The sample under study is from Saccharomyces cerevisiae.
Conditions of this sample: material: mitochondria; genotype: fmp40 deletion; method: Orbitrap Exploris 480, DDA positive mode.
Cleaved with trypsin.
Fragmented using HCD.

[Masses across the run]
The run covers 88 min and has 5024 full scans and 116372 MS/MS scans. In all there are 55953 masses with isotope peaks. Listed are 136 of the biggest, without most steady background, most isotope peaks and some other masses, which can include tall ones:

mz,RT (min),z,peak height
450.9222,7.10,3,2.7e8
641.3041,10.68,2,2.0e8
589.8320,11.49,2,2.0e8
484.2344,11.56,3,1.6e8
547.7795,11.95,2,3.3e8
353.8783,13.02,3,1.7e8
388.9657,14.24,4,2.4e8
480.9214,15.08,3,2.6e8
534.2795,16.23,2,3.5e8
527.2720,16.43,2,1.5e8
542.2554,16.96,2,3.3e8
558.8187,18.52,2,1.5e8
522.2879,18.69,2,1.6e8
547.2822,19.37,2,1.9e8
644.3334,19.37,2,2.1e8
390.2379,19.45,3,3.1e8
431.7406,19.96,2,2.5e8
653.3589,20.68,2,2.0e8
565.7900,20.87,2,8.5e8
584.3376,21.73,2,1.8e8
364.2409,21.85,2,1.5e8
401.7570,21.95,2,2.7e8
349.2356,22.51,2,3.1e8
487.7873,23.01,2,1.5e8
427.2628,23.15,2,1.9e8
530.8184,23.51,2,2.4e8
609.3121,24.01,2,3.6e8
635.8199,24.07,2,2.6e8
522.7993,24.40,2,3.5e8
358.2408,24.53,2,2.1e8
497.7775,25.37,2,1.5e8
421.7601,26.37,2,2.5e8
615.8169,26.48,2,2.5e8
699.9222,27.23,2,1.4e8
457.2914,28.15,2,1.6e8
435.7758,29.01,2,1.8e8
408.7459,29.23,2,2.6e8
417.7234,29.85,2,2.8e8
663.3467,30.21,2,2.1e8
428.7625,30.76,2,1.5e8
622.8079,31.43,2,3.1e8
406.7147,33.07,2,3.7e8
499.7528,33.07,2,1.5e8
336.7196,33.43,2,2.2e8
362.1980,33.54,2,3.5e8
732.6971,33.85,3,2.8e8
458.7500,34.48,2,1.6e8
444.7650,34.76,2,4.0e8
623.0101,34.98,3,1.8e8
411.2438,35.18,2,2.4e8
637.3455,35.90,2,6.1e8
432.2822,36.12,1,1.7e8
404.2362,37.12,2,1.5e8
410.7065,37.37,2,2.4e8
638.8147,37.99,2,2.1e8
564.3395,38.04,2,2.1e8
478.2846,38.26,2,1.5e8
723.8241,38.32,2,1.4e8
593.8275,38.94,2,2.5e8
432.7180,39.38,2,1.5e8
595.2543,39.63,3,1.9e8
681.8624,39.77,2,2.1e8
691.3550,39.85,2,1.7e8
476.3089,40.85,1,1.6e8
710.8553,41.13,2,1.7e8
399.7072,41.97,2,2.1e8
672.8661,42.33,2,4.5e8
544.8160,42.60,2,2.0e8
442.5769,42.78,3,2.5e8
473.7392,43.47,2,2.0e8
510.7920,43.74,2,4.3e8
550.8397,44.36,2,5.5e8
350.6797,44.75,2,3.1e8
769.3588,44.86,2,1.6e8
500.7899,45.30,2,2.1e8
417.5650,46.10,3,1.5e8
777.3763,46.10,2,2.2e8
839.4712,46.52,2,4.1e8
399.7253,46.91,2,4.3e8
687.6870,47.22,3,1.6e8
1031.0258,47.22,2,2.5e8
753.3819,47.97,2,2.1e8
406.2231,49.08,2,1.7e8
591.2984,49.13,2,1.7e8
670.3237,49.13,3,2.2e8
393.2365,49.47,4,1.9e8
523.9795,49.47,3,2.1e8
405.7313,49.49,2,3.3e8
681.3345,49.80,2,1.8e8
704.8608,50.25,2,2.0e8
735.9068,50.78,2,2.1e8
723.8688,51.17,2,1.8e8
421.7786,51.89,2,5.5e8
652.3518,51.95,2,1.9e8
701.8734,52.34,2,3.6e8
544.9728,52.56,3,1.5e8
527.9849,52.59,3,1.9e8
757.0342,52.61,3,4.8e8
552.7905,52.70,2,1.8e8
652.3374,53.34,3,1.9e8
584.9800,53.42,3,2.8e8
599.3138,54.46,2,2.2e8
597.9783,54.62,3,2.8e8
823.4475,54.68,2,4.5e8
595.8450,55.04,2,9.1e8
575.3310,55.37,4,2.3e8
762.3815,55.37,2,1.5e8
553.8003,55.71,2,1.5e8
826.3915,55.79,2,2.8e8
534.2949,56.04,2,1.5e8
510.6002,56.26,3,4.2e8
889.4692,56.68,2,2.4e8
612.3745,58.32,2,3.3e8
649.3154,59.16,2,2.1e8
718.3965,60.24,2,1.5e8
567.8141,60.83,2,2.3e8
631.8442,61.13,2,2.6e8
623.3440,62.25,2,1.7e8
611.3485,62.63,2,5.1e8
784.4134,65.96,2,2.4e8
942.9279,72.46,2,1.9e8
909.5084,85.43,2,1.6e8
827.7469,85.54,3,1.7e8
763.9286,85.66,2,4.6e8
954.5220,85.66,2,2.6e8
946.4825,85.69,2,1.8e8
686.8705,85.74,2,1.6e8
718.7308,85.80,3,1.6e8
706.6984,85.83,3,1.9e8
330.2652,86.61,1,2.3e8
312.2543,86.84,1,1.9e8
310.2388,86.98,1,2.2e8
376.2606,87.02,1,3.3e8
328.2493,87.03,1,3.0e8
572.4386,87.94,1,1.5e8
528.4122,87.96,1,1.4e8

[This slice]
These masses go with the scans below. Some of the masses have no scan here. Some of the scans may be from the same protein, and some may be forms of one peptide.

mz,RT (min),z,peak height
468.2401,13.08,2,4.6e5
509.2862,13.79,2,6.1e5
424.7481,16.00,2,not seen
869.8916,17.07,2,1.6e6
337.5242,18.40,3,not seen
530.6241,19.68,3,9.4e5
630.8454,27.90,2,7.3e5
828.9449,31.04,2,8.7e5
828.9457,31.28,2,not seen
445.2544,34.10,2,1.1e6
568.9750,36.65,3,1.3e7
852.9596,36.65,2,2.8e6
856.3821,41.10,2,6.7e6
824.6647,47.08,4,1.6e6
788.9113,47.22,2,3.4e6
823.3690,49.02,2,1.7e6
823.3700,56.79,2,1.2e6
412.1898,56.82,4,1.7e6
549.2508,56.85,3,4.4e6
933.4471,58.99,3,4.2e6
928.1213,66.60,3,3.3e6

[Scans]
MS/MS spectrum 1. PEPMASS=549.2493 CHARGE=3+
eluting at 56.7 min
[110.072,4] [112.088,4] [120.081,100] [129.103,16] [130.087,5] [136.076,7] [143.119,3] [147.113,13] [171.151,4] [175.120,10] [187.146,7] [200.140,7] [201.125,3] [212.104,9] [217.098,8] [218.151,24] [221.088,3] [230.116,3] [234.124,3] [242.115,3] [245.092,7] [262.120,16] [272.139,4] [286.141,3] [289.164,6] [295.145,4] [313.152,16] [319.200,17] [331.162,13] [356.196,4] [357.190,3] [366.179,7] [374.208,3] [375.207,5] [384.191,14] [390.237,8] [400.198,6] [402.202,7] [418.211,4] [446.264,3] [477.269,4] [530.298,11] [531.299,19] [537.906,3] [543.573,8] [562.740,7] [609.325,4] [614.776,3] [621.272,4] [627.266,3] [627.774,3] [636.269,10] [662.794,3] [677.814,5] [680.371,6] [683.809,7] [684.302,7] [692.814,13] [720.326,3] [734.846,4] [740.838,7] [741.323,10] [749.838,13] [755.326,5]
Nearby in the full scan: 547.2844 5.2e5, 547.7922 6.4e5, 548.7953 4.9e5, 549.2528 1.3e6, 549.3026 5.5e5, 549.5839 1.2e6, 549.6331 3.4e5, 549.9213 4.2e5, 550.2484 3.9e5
Annotated peaks: {"175.120": "y1+ +R", "418.211": "y3+ +NE", "692.814": "y12++", "749.838": "y13++ +N", "262.120": "b2+ +FN", "400.198": "y3-H2O+", "683.809": "y12-H2O++", "684.302": "y12-NH3++", "740.838": "y13-H2O++", "741.323": "y13-NH3++", "245.092": "b2-NH3+", "234.124": "a2+", "543.573": "p-NH3+++", "375.207": "internal AVFG", "112.088": "imm. R-NH3", "120.081": "imm. F"}
Hits:
* FNEAVFGDNSFNER	very likely, 85%
* another sequence or form	long shot, 15%
Protein: Mitochondrial distribution and morphology protein 34 (MDM34, P53083)

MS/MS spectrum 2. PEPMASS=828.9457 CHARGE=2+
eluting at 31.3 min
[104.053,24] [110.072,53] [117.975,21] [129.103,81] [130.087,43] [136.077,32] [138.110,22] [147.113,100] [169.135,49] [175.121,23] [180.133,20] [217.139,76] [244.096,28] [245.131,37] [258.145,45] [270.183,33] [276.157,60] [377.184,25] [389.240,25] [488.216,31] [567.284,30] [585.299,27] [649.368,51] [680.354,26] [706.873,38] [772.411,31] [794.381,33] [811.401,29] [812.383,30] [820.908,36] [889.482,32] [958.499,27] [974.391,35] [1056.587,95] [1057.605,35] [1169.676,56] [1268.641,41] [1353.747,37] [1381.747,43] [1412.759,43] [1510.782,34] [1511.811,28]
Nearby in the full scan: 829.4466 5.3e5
Annotated peaks: {"147.113": "y1+ +K", "276.157": "y2+ +E", "389.240": "y3+ +L", "1056.587": "y9+", "1169.676": "y10+ +I", "649.368": "y11++ +Q", "1412.759": "y12+ +D", "706.873": "y12++", "772.411": "y13++ +M", "245.131": "b2+ +LM", "488.216": "b4+ +DQ", "958.499": "b8+", "585.299": "b10++ +PN", "1268.641": "b11+ +V", "1381.747": "b12+ +L", "1510.782": "b13+ +E", "129.103": "y1-H2O+", "130.087": "y1-NH3+", "258.145": "y2-H2O+", "217.139": "a2+", "1353.747": "a12+", "244.096": "internal DQ", "104.053": "imm. M"}
Hits:
* LMDQINSRPNVLEK	near certain, 99%
Protein: Uncharacterized protein YGL041W-A, mitochondrial (YGL041W-A, P0C5N3)

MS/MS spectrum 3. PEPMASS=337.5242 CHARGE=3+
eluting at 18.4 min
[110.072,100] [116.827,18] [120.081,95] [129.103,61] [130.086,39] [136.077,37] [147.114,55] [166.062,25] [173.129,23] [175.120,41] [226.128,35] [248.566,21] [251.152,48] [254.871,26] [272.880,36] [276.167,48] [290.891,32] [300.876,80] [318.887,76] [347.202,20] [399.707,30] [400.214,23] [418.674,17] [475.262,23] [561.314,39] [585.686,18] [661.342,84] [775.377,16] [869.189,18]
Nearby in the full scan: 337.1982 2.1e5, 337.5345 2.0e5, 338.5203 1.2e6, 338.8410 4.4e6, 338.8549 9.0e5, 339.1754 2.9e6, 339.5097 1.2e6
Annotated peaks: {"175.120": "y1+ +R", "276.167": "y2+ +T", "347.202": "y3+ +A", "475.262": "y4+ +Q", "661.342": "y5+ +W", "399.707": "y6++ +H", "110.072": "imm. H"}
Hits:
* VIHWQATR	near certain, 98%
Protein: ATP-dependent 6-phosphofructokinase subunit beta (PFK2, P16862)

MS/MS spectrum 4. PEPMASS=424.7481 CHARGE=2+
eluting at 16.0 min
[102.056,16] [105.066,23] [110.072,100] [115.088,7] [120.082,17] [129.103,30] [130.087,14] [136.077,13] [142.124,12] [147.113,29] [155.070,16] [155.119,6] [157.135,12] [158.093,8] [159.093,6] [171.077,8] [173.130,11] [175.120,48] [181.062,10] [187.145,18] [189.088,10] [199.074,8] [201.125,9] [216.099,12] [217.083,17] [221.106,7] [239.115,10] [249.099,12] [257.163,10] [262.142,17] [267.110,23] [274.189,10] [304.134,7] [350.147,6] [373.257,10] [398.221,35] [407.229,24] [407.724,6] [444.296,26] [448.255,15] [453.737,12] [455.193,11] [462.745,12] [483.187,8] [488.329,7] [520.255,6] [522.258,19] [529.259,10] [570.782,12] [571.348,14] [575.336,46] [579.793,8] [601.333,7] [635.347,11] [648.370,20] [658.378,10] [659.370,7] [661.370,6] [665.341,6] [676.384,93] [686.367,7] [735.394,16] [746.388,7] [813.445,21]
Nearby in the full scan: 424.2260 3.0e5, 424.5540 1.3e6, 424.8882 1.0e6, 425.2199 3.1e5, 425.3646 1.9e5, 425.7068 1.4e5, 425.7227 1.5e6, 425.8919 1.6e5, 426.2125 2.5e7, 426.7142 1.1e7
Annotated peaks: {"175.120": "y1+ +R", "448.255": "y4+ +VSS", "648.370": "y6+ +SI", "735.394": "y7+ +S", "201.125": "b2+ +LS", "158.093": "y1-NH3+", "173.130": "a2+"}
Hits:
* LSSIVSSR	very likely, 90%
Protein: Mitochondrial distribution and morphology protein 34 (MDM34, P53083)
Looks chimeric with: ITDEHTMAVVR (3+), giving y2+ 274.189, y3+ 373.257, y4+ 444.296, y5+ 575.336, y6+ 676.384, y7+ 813.445

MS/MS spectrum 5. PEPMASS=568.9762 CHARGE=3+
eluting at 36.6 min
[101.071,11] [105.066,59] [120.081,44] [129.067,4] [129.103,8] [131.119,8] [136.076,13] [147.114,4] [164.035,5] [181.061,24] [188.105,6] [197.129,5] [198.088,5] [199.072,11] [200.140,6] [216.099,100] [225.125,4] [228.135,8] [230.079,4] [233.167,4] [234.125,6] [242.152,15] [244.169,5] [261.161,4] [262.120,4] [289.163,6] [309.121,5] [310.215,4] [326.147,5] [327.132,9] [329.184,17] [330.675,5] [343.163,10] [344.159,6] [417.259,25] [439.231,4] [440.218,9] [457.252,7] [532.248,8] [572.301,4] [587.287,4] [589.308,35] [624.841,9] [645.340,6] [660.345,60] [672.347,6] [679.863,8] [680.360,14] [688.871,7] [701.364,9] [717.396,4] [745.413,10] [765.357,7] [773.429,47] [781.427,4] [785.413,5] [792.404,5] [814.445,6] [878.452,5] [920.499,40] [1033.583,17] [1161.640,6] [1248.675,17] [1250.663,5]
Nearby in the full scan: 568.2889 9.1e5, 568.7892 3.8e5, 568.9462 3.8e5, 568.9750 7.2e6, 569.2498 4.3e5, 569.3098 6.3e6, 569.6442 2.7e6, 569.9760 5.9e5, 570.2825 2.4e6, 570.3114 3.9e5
Annotated peaks: {"147.114": "y1+ +K", "417.259": "y3+ +NR", "589.308": "y5+ +GD", "660.345": "y6+ +A", "330.675": "y6++", "773.429": "y7+ +L", "920.499": "y8+ +F", "1033.583": "y9+ +L", "1161.640": "y10+ +Q", "1248.675": "y11+ +S", "624.841": "y11++", "688.871": "y12++ +Q", "745.413": "y13++ +I", "216.099": "b2+ +SQ", "329.184": "b3+ +I", "785.413": "b7+", "129.103": "y1-H2O+", "679.863": "y12-H2O++", "680.360": "y12-NH3++", "198.088": "b2-H2O+", "199.072": "b2-NH3+", "439.231": "b4-H2O+", "440.218": "b4-NH3+", "188.105": "a2+", "129.067": "internal AG", "230.079": "internal DN", "233.167": "internal LF-CO", "242.152": "internal QI", "261.161": "internal LF", "326.147": "internal QSQ-H2O", "344.159": "internal QSQ", "101.071": "imm. Q", "120.081": "imm. F"}
Hits:
* SQIQSQLFLAGDNRK	near certain, 99%
Protein: Large ribosomal subunit protein bL17m (MRPL8, P22353)

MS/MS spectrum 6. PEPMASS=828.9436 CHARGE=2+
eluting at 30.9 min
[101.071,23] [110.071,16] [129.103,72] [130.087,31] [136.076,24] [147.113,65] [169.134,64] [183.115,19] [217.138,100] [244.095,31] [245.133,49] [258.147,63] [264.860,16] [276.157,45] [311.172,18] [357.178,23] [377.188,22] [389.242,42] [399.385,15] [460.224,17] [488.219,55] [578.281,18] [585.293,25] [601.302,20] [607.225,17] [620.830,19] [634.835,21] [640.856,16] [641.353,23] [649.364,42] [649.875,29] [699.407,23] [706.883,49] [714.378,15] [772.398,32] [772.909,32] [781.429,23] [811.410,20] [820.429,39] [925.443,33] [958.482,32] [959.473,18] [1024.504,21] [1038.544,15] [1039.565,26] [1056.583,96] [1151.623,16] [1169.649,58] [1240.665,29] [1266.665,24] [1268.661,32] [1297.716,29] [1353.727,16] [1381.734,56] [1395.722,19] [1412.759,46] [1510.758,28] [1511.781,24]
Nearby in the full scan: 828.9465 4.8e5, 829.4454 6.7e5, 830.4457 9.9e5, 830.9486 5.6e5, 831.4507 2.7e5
The same precursor as scan 2 and at about the same time. Shared peaks include scan 2's y1+, y2+, y3+, y9+, y11++, y12+, y12++ and y13++.
Annotated peaks: {"147.113": "y1+ +K", "276.157": "y2+ +E", "389.242": "y3+ +L", "699.407": "y6+ +PNV", "1056.583": "y9+ +NSR", "1297.716": "y11+ +QI", "649.364": "y11++", "1412.759": "y12+ +D", "706.883": "y12++", "772.398": "y13++ +M", "245.133": "b2+ +LM", "488.219": "b4+ +DQ", "601.302": "b5+ +I", "958.482": "b8+ +NSR", "585.293": "b10++ +PN", "1268.661": "b11+ +V", "634.835": "b11++", "1381.734": "b12+ +L", "1510.758": "b13+ +E", "129.103": "y1-H2O+", "130.087": "y1-NH3+", "258.147": "y2-H2O+", "1039.565": "y9-NH3+", "640.856": "y11-NH3++", "1395.722": "y12-NH3+", "217.138": "a2+", "460.224": "a4+", "820.429": "p-NH3++", "244.095": "internal DQ", "311.172": "internal PNV", "357.178": "internal DQI", "101.071": "imm. Q", "641.353": "y11-NH3++ isotope"}
Hits:
* LMDQINSRPNVLEK	near certain, 99%
Protein: Uncharacterized protein YGL041W-A, mitochondrial (YGL041W-A, P0C5N3)

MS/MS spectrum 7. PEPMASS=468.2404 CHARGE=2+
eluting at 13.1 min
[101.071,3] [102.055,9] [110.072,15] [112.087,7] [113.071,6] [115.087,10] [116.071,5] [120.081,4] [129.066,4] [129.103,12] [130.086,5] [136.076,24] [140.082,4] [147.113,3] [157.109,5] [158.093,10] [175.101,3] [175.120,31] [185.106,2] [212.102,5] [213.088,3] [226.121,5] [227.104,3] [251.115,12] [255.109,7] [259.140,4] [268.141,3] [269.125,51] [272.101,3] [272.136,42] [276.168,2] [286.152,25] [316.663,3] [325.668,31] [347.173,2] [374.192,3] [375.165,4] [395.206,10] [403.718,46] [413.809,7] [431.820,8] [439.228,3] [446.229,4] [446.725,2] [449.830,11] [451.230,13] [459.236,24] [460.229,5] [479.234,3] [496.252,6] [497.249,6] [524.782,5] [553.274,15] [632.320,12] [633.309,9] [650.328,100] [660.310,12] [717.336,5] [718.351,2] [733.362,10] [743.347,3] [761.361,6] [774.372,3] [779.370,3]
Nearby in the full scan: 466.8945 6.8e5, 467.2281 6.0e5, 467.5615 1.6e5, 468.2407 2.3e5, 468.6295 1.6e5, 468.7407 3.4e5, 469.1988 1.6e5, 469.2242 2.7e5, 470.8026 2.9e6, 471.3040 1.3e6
Annotated peaks: {"175.120": "y1+ +R", "276.168": "y2+ +T", "439.228": "y3+ +Y", "496.252": "y4+ +G", "553.274": "y5+ +G", "650.328": "y6+ +P", "325.668": "y6++", "403.718": "y7++ +R", "286.152": "b2+ +ER", "497.249": "b5+ +PGG", "660.310": "b6+ +Y", "761.361": "b7+ +T", "157.109": "y1-H2O+", "158.093": "y1-NH3+", "259.140": "y2-NH3+", "632.320": "y6-H2O+", "316.663": "y6-H2O++", "395.206": "y7-NH3++", "268.141": "b2-H2O+", "269.125": "b2-NH3+", "212.102": "b4-NH3++", "479.234": "b5-H2O+", "743.347": "b7-H2O+", "102.055": "a1+", "733.362": "a7+", "459.236": "p-H2O++", "375.165": "internal PGGY", "112.087": "imm. R-NH3", "136.076": "imm. Y"}
Hits:
* ERPGGYTR	near certain, 99%
Protein: Large ribosomal subunit protein bL17m (MRPL8, P22353)

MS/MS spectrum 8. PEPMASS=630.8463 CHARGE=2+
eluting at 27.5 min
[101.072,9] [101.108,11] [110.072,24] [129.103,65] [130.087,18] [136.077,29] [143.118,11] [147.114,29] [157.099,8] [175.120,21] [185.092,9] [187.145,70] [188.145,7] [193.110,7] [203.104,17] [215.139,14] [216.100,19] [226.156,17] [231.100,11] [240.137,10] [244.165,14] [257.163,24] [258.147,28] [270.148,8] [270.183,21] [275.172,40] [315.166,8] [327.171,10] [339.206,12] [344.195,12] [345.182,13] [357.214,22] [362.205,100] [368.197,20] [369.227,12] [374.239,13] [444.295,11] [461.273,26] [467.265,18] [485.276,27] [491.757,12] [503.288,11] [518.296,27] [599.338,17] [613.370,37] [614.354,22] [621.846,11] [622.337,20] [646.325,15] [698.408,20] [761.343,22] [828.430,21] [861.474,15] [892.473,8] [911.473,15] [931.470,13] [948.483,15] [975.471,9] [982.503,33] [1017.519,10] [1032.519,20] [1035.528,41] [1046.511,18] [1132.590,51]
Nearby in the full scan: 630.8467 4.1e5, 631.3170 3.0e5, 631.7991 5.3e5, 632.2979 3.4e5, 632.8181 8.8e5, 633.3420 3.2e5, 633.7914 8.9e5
Annotated peaks: {"369.227": "y3+ +PRP", "599.338": "y5+ +MV", "698.408": "y6+ +V", "861.474": "y7+ +Y", "1035.528": "y9+ +SS", "1132.590": "y10+ +P", "226.156": "b2+ +KP", "892.473": "b8+", "931.470": "y8-NH3+", "1017.519": "y9-H2O+", "101.108": "a1+", "621.846": "p-H2O++", "622.337": "p-NH3++", "136.077": "imm. Y"}
Hits:
* KPSSYVMVPRP	near certain, 99%
Protein: Large ribosomal subunit protein bL17m (MRPL8, P22353)

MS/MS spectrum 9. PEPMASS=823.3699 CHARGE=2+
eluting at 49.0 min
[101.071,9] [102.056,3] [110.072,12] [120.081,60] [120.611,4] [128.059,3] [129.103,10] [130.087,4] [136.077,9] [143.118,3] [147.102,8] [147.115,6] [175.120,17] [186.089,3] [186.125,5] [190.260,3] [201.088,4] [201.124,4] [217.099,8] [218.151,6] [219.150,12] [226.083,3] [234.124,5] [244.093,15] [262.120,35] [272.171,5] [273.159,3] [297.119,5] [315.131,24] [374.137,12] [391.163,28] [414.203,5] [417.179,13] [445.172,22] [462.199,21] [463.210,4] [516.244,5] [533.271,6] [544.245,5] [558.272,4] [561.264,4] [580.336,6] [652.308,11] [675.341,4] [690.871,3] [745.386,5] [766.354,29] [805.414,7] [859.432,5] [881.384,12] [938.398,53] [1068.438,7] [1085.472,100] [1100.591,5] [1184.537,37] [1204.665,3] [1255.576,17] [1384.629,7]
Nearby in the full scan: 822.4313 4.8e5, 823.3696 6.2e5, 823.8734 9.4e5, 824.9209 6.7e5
Annotated peaks: {"175.120": "y1+ +R", "652.308": "y5+", "766.354": "y6+ +N", "881.384": "y7+ +D", "938.398": "y8+ +G", "1085.472": "y9+ +F", "1184.537": "y10+ +V", "1255.576": "y11+ +A", "1384.629": "y12+ +E", "262.120": "b2+ +FN", "391.163": "b3+ +E", "462.199": "b4+ +A", "561.264": "b5+ +V", "1068.438": "y9-NH3+", "374.137": "b3-NH3+", "445.172": "b4-NH3+", "544.245": "b5-NH3+", "234.124": "a2+", "533.271": "a5+", "201.088": "internal EA", "226.083": "internal NE-H2O", "244.093": "internal NE", "297.119": "internal NEA-H2O", "315.131": "internal NEA", "414.203": "internal NEAV", "102.056": "imm. E", "120.081": "imm. F"}
Hits:
* FNEAVFGDNSFNER	near certain, 99%
Protein: Mitochondrial distribution and morphology protein 34 (MDM34, P53083)

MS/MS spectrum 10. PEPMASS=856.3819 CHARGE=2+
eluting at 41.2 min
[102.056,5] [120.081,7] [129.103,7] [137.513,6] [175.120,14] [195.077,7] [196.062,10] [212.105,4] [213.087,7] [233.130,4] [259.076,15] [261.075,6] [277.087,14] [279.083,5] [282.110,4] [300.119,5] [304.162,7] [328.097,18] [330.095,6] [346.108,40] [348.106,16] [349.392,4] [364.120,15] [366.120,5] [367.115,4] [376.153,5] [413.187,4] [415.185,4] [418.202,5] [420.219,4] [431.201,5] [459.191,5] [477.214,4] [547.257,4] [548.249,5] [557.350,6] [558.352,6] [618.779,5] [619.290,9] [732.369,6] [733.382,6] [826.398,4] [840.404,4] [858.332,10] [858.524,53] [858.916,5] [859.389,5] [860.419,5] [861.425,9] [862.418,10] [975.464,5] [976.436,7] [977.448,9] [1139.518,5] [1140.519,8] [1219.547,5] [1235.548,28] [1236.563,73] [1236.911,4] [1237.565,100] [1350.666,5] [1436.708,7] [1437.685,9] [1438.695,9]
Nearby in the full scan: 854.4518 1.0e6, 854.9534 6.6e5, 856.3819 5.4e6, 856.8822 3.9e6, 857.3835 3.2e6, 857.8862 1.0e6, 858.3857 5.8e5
Annotated peaks: {"175.120": "y1+ +R", "304.162": "y2+ +E", "418.202": "y3+ +N", "547.257": "y4+ +E", "860.419": "y7+ +EAL", "1235.548": "y10+ +PYD", "277.087": "b2+ +EM[+15.9949]", "364.120": "b3+ +S", "213.087": "b2-CH4SO+", "259.076": "b2-H2O+", "300.119": "b3-CH4SO+", "346.108": "b3-H2O+", "459.191": "b4-H2O+", "102.056": "a1+", "376.153": "internal PYD"}
Hits:
* EM[+15.9949]SLPYDEALENER	near certain, 99%
Protein: Large ribosomal subunit protein bL17m (MRPL8, P22353)

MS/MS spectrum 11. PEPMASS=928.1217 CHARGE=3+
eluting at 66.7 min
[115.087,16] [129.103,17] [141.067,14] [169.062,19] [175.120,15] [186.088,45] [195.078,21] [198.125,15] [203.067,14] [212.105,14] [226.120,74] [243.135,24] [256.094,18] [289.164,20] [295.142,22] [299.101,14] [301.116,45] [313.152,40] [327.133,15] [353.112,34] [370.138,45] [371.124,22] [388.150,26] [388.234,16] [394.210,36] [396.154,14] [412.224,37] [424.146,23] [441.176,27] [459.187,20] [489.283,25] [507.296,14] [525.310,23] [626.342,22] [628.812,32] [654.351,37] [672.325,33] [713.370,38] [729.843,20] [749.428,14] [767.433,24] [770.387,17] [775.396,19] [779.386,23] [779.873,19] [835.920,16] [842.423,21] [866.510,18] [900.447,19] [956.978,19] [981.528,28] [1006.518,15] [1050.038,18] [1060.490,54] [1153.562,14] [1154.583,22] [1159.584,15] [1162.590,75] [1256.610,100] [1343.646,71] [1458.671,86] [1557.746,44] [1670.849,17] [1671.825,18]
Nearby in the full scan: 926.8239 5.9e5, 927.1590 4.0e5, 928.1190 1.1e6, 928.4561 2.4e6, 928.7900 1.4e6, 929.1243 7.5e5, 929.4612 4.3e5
Annotated peaks: {"175.120": "y1+ +R", "289.164": "y2+ +N", "388.234": "y3+ +V", "489.283": "y4+ +T", "626.342": "y5+ +H", "713.370": "y6+ +S", "842.423": "y7+ +E", "1060.490": "y9+ +MS", "1256.610": "y11+ +PV", "628.812": "y11++", "1343.646": "y12+ +S", "672.325": "y12++", "1458.671": "y13+ +D", "729.843": "y13++", "1557.746": "y14+ +V", "779.386": "y14++", "1670.849": "y15+ +L", "835.920": "y15++", "900.447": "y16++ +E", "956.978": "y17++ +L", "1006.518": "y18++ +V", "1050.038": "y19++ +S", "1162.590": "y21++ +PQ", "186.088": "b2+ +AN", "301.116": "b3+ +D", "388.150": "b4+ +S", "459.187": "b5+ +A", "169.062": "b2-NH3+", "370.138": "b4-H2O+", "371.124": "b4-NH3+", "441.176": "b5-H2O+", "198.125": "internal PQ-CO", "203.067": "internal DS", "226.120": "internal PQ", "243.135": "internal LE", "295.142": "internal PQS-H2O", "313.152": "internal PQS", "412.224": "internal PQSV", "525.310": "internal PQSVL", "654.351": "internal PQSVLE"}
Hits:
* ANDSAPQSVLELVDSPVMSESHTVNR	near certain, 99%
Protein: Large ribosomal subunit protein bL17m (MRPL8, P22353)

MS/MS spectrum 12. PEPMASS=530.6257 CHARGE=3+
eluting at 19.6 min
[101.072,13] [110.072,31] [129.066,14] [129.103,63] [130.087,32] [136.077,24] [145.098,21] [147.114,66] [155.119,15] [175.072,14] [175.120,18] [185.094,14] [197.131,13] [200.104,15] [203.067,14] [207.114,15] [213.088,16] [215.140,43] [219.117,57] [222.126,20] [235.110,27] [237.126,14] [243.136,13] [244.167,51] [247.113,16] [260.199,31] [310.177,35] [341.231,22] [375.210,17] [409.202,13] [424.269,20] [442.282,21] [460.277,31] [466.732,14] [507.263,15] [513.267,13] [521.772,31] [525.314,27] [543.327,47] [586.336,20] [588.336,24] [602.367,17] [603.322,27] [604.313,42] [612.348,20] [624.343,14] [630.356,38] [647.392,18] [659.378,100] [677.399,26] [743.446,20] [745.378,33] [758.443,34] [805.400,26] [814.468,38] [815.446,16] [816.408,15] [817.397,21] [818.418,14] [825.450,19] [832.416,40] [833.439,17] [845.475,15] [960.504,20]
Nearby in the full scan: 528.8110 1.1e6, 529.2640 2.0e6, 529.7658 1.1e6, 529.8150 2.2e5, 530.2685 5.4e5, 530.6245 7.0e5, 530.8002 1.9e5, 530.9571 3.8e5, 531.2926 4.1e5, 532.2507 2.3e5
Annotated peaks: {"147.114": "y1+ +K", "260.199": "y2+ +L", "460.277": "y4+ +AE", "588.336": "y5+ +Q", "659.378": "y6+ +A", "758.443": "y7+ +V", "845.475": "y8+ +S", "960.504": "y9+ +N[+0.9840]", "341.231": "b3+ +RAI", "442.282": "b4+ +T", "543.327": "b5+ +T", "630.356": "b6+ +S", "745.378": "b7+ +N[+0.9840]", "832.416": "b8+ +S", "129.103": "y1-H2O+", "130.087": "y1-NH3+", "222.126": "y4-NH3++", "424.269": "b4-H2O+", "525.314": "b5-H2O+", "612.348": "b6-H2O+", "602.367": "a6+", "101.072": "imm. Q"}
Hits:
* RAITTSN[+0.9840]SVAQAELK	near certain, 99%
Protein: Large ribosomal subunit protein bL17m (MRPL8, P22353)

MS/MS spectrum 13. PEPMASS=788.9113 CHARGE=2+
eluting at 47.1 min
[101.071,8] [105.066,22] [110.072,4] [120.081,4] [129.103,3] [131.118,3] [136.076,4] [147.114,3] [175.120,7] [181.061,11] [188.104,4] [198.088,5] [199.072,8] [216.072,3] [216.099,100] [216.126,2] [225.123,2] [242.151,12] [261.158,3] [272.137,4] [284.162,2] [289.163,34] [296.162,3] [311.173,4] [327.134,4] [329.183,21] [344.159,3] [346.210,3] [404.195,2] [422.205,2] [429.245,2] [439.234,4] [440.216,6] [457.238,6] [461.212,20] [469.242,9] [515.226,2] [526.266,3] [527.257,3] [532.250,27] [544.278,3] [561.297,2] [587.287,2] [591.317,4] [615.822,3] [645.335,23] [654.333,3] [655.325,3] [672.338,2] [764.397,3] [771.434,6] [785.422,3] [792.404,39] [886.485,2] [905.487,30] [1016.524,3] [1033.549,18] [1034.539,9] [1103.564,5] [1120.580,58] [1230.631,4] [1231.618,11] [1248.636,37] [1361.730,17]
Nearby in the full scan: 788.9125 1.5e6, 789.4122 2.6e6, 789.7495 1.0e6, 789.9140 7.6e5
Compared with scan 5, the neutral mass is about 128.10 Da lighter. The peaks in common include that scan's b2+, b3+ and b7+. Shifted by that mass: scan 5's y3+ to 289.163 (y2+ here), y5+ to 461.212 (y4+ here), y6+ to 532.250 (y5+ here), y7+ to 645.335 (y6+ here), y8+ to 792.404 (y7+ here).
Annotated peaks: {"175.120": "y1+ +R", "289.163": "y2+ +N", "404.195": "y3+ +D", "461.212": "y4+ +G", "532.250": "y5+ +A", "645.335": "y6+ +L", "792.404": "y7+ +F", "905.487": "y8+ +L", "1033.549": "y9+ +Q", "1120.580": "y10+ +S", "1248.636": "y11+ +Q", "1361.730": "y12+ +I", "216.099": "b2+ +SQ", "329.183": "b3+ +I", "457.238": "b4+ +Q", "544.278": "b5+ +S", "672.338": "b6+ +Q", "785.422": "b7+ +L", "272.137": "y2-NH3+", "515.226": "y5-NH3+", "1016.524": "y9-NH3+", "1230.631": "y11-H2O+", "1231.618": "y11-NH3+", "615.822": "y11-H2O++", "198.088": "b2-H2O+", "199.072": "b2-NH3+", "311.173": "b3-H2O+", "439.234": "b4-H2O+", "440.216": "b4-NH3+", "526.266": "b5-H2O+", "188.104": "a2+", "429.245": "a4+", "242.151": "internal QI", "344.159": "internal QSQ", "101.071": "imm. Q", "120.081": "imm. F"}
Hits:
* SQIQSQLFLAGDNR	near certain, 99%
Protein: Large ribosomal subunit protein bL17m (MRPL8, P22353)

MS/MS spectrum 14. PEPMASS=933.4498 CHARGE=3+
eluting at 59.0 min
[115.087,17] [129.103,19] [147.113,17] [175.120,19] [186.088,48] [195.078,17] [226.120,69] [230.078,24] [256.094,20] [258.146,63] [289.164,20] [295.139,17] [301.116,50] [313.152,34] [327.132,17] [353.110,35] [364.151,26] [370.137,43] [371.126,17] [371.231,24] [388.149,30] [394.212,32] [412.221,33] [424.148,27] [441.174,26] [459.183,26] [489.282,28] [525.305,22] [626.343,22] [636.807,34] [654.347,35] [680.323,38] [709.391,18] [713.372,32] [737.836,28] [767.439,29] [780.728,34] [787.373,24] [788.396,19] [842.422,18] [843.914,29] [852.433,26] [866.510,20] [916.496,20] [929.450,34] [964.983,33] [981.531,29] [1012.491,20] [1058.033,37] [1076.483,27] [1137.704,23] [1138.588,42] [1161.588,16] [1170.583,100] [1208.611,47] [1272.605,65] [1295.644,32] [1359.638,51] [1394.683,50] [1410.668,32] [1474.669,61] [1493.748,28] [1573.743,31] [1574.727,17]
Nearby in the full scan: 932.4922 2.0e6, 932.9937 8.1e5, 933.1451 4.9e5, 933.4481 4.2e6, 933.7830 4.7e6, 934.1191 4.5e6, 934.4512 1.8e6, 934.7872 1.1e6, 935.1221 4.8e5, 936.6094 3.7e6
Compared with scan 11, the neutral mass is about 15.98 Da heavier. The peaks in common include scan 11's b4+, b5+, y1+, y2+, y4+, y5+, y6+ and y7+. Moved by the same mass, divided by the ion's charge: scan 11's y9+ to 1076.483, y11+ to 1272.605, y11++ to 636.807, y12+ to 1359.638, y12++ to 680.323.
Annotated peaks: {"175.120": "y1+ +R", "289.164": "y2+ +N", "489.282": "y4+ +TV", "626.343": "y5+ +H", "713.372": "y6+ +S", "842.422": "y7+ +E", "929.450": "y8+ +S", "1076.483": "y9+ +M[+15.9949]", "1272.605": "y11+ +PV", "636.807": "y11++", "1359.638": "y12+ +S", "680.323": "y12++", "1474.669": "y13+ +D", "737.836": "y13++", "1573.743": "y14+ +V", "787.373": "y14++", "843.914": "y15++ +L", "964.983": "y17++ +LE", "1058.033": "y19++ +SV", "1170.583": "y21++ +PQ", "186.088": "b2+ +AN", "301.116": "b3+ +D", "388.149": "b4+ +S", "459.183": "b5+ +A", "1012.491": "y9-CH4SO+", "1208.611": "y11-CH4SO+", "1295.644": "y12-CH4SO+", "1410.668": "y13-CH4SO+", "1138.588": "y21-CH4SO++", "1161.588": "y21-H2O++", "370.137": "b4-H2O+", "371.126": "b4-NH3+", "441.174": "b5-H2O+", "226.120": "internal PQ", "230.078": "internal ND", "295.139": "internal PQS-H2O", "313.152": "internal PQS", "412.221": "internal PQSV", "525.305": "internal PQSVL", "654.347": "internal PQSVLE"}
Hits:
* ANDSAPQSVLELVDSPVM[+15.9949]SESHTVNR	near certain, 99%
Protein: Large ribosomal subunit protein bL17m (MRPL8, P22353)

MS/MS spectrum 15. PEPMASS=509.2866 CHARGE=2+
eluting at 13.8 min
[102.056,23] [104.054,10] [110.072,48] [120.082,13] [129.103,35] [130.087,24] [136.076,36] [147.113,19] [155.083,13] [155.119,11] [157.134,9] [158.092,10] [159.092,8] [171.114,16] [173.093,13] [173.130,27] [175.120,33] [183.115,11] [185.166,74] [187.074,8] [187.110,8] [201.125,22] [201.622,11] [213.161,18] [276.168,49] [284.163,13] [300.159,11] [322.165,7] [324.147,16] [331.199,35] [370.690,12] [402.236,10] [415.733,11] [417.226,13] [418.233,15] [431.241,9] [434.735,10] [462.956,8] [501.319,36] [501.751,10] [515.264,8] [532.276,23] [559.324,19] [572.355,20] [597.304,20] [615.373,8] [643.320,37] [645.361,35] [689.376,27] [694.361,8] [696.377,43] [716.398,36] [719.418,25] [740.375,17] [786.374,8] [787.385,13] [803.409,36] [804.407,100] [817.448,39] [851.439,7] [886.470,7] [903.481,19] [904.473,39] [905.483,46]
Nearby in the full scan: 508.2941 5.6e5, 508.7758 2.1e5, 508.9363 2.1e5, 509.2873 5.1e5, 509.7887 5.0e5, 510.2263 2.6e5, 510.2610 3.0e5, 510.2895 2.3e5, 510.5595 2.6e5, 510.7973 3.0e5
Annotated peaks: {"147.113": "y1+ +K", "331.199": "y3+ +PS", "418.233": "y4+ +S", "532.276": "y5+ +N", "645.361": "y6+ +L", "716.398": "y7+ +A", "817.448": "y8+ +T", "904.473": "y9+ +S", "201.125": "b2+ +LS", "129.103": "y1-H2O+", "130.087": "y1-NH3+", "886.470": "y9-H2O+", "183.115": "b2-H2O+", "284.163": "b3-H2O+", "173.130": "a2+", "905.483": "y9+ isotope"}
Hits:
* LSTALNSPSK	near certain, 99%
Protein: Mitochondrial distribution and morphology protein 34 (MDM34, P53083)

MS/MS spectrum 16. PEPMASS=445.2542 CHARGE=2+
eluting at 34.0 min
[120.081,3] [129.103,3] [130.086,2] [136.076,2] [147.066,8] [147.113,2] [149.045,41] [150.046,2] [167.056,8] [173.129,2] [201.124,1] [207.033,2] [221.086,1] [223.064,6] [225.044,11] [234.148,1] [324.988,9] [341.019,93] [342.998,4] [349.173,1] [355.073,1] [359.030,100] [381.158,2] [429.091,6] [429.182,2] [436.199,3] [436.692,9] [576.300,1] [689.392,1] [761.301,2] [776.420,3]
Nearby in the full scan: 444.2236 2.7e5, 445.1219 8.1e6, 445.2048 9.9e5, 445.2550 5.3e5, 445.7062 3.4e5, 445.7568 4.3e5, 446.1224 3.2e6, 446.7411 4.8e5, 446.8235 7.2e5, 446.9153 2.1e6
Annotated peaks: {"147.113": "y1+ +K", "234.148": "y2+ +S", "349.173": "y3+ +D", "576.300": "y5+ +NL", "689.392": "y6+ +L", "776.420": "y7+ +S", "201.124": "b2+ +IS", "129.103": "y1-H2O+", "130.086": "y1-NH3+", "173.129": "a2+"}
Hits:
* ISLNLDSK	very likely, 90%
Protein: Mitochondrial distribution and morphology protein 34 (MDM34, P53083) (or a close relative)

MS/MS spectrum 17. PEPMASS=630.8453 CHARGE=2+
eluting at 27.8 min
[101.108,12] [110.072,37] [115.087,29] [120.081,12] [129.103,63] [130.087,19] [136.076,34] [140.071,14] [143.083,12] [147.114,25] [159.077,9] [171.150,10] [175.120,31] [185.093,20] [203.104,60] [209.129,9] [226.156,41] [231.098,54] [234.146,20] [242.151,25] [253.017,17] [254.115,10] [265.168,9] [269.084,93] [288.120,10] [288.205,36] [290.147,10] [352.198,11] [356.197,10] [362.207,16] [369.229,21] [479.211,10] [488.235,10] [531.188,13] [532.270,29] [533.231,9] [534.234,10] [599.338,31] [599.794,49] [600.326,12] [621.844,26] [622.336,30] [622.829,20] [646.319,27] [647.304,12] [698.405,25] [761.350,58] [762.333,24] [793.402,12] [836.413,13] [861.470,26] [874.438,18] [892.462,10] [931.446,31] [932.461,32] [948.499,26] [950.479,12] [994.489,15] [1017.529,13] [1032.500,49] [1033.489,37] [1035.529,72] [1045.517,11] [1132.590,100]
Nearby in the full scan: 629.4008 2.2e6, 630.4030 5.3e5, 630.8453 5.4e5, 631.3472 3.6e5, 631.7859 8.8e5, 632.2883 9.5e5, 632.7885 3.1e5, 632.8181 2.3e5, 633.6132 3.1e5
Same precursor as scan 8 and at about the same time. Recurring here: that scan's b2+, b8+, y3+, y5+, y6+, y7+, y9+ and y10+.
Annotated peaks: {"369.229": "y3+ +PRP", "599.338": "y5+ +MV", "698.405": "y6+ +V", "861.470": "y7+ +Y", "948.499": "y8+ +S", "1035.529": "y9+ +S", "1132.590": "y10+ +P", "226.156": "b2+ +KP", "793.402": "b7+", "892.462": "b8+ +V", "352.198": "y3-NH3+", "1017.529": "y9-H2O+", "209.129": "b2-NH3+", "101.108": "a1+", "621.844": "p-H2O++", "622.336": "p-NH3++", "136.076": "imm. Y"}
Hits:
* KPSSYVMVPRP	near certain, 99%
Protein: Large ribosomal subunit protein bL17m (MRPL8, P22353)

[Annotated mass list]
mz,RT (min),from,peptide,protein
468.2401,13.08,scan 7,ERPGGYTR,MRPL8
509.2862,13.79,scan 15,LSTALNSPSK,MDM34
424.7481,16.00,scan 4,LSSIVSSR,MDM34
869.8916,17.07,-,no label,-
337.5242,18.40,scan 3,VIHWQATR,PFK2
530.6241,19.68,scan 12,RAITTSN[+0.9840]SVAQAELK,MRPL8
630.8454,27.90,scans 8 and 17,KPSSYVMVPRP,MRPL8
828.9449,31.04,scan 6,LMDQINSRPNVLEK,YGL041W-A
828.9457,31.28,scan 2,LMDQINSRPNVLEK,YGL041W-A
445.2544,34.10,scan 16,ISLNLDSK,MDM34 (or a close relative)
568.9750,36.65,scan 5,SQIQSQLFLAGDNRK,MRPL8
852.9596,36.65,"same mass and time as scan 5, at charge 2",SQIQSQLFLAGDNRK,MRPL8
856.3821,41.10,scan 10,EM[+15.9949]SLPYDEALENER,MRPL8
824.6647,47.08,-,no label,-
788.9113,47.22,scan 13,SQIQSQLFLAGDNR,MRPL8
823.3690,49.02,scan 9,FNEAVFGDNSFNER,MDM34
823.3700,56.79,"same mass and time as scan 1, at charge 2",FNEAVFGDNSFNER,MDM34
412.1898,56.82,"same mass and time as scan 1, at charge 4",FNEAVFGDNSFNER,MDM34
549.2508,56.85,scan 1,FNEAVFGDNSFNER,MDM34
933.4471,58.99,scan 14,ANDSAPQSVLELVDSPVM[+15.9949]SESHTVNR,MRPL8
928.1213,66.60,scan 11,ANDSAPQSVLELVDSPVMSESHTVNR,MRPL8

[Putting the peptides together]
- Scans 1, 4, 9, 15 and 16: 4 peptides of Mitochondrial distribution and morphology protein 34 (MDM34, P53083). These scans cover residues 5-18, 23-32, 238-245 and 417-424 of its 459 residues. 1 of the peptides could also come from a close relative.
- Scans 5, 7, 8, 10, 11, 12, 13, 14 and 17: 7 peptides of Large ribosomal subunit protein bL17m (MRPL8, P22353). These scans cover residues 56-85, 100-107, 115-140, 196-209 and 228-238 of its 238 residues.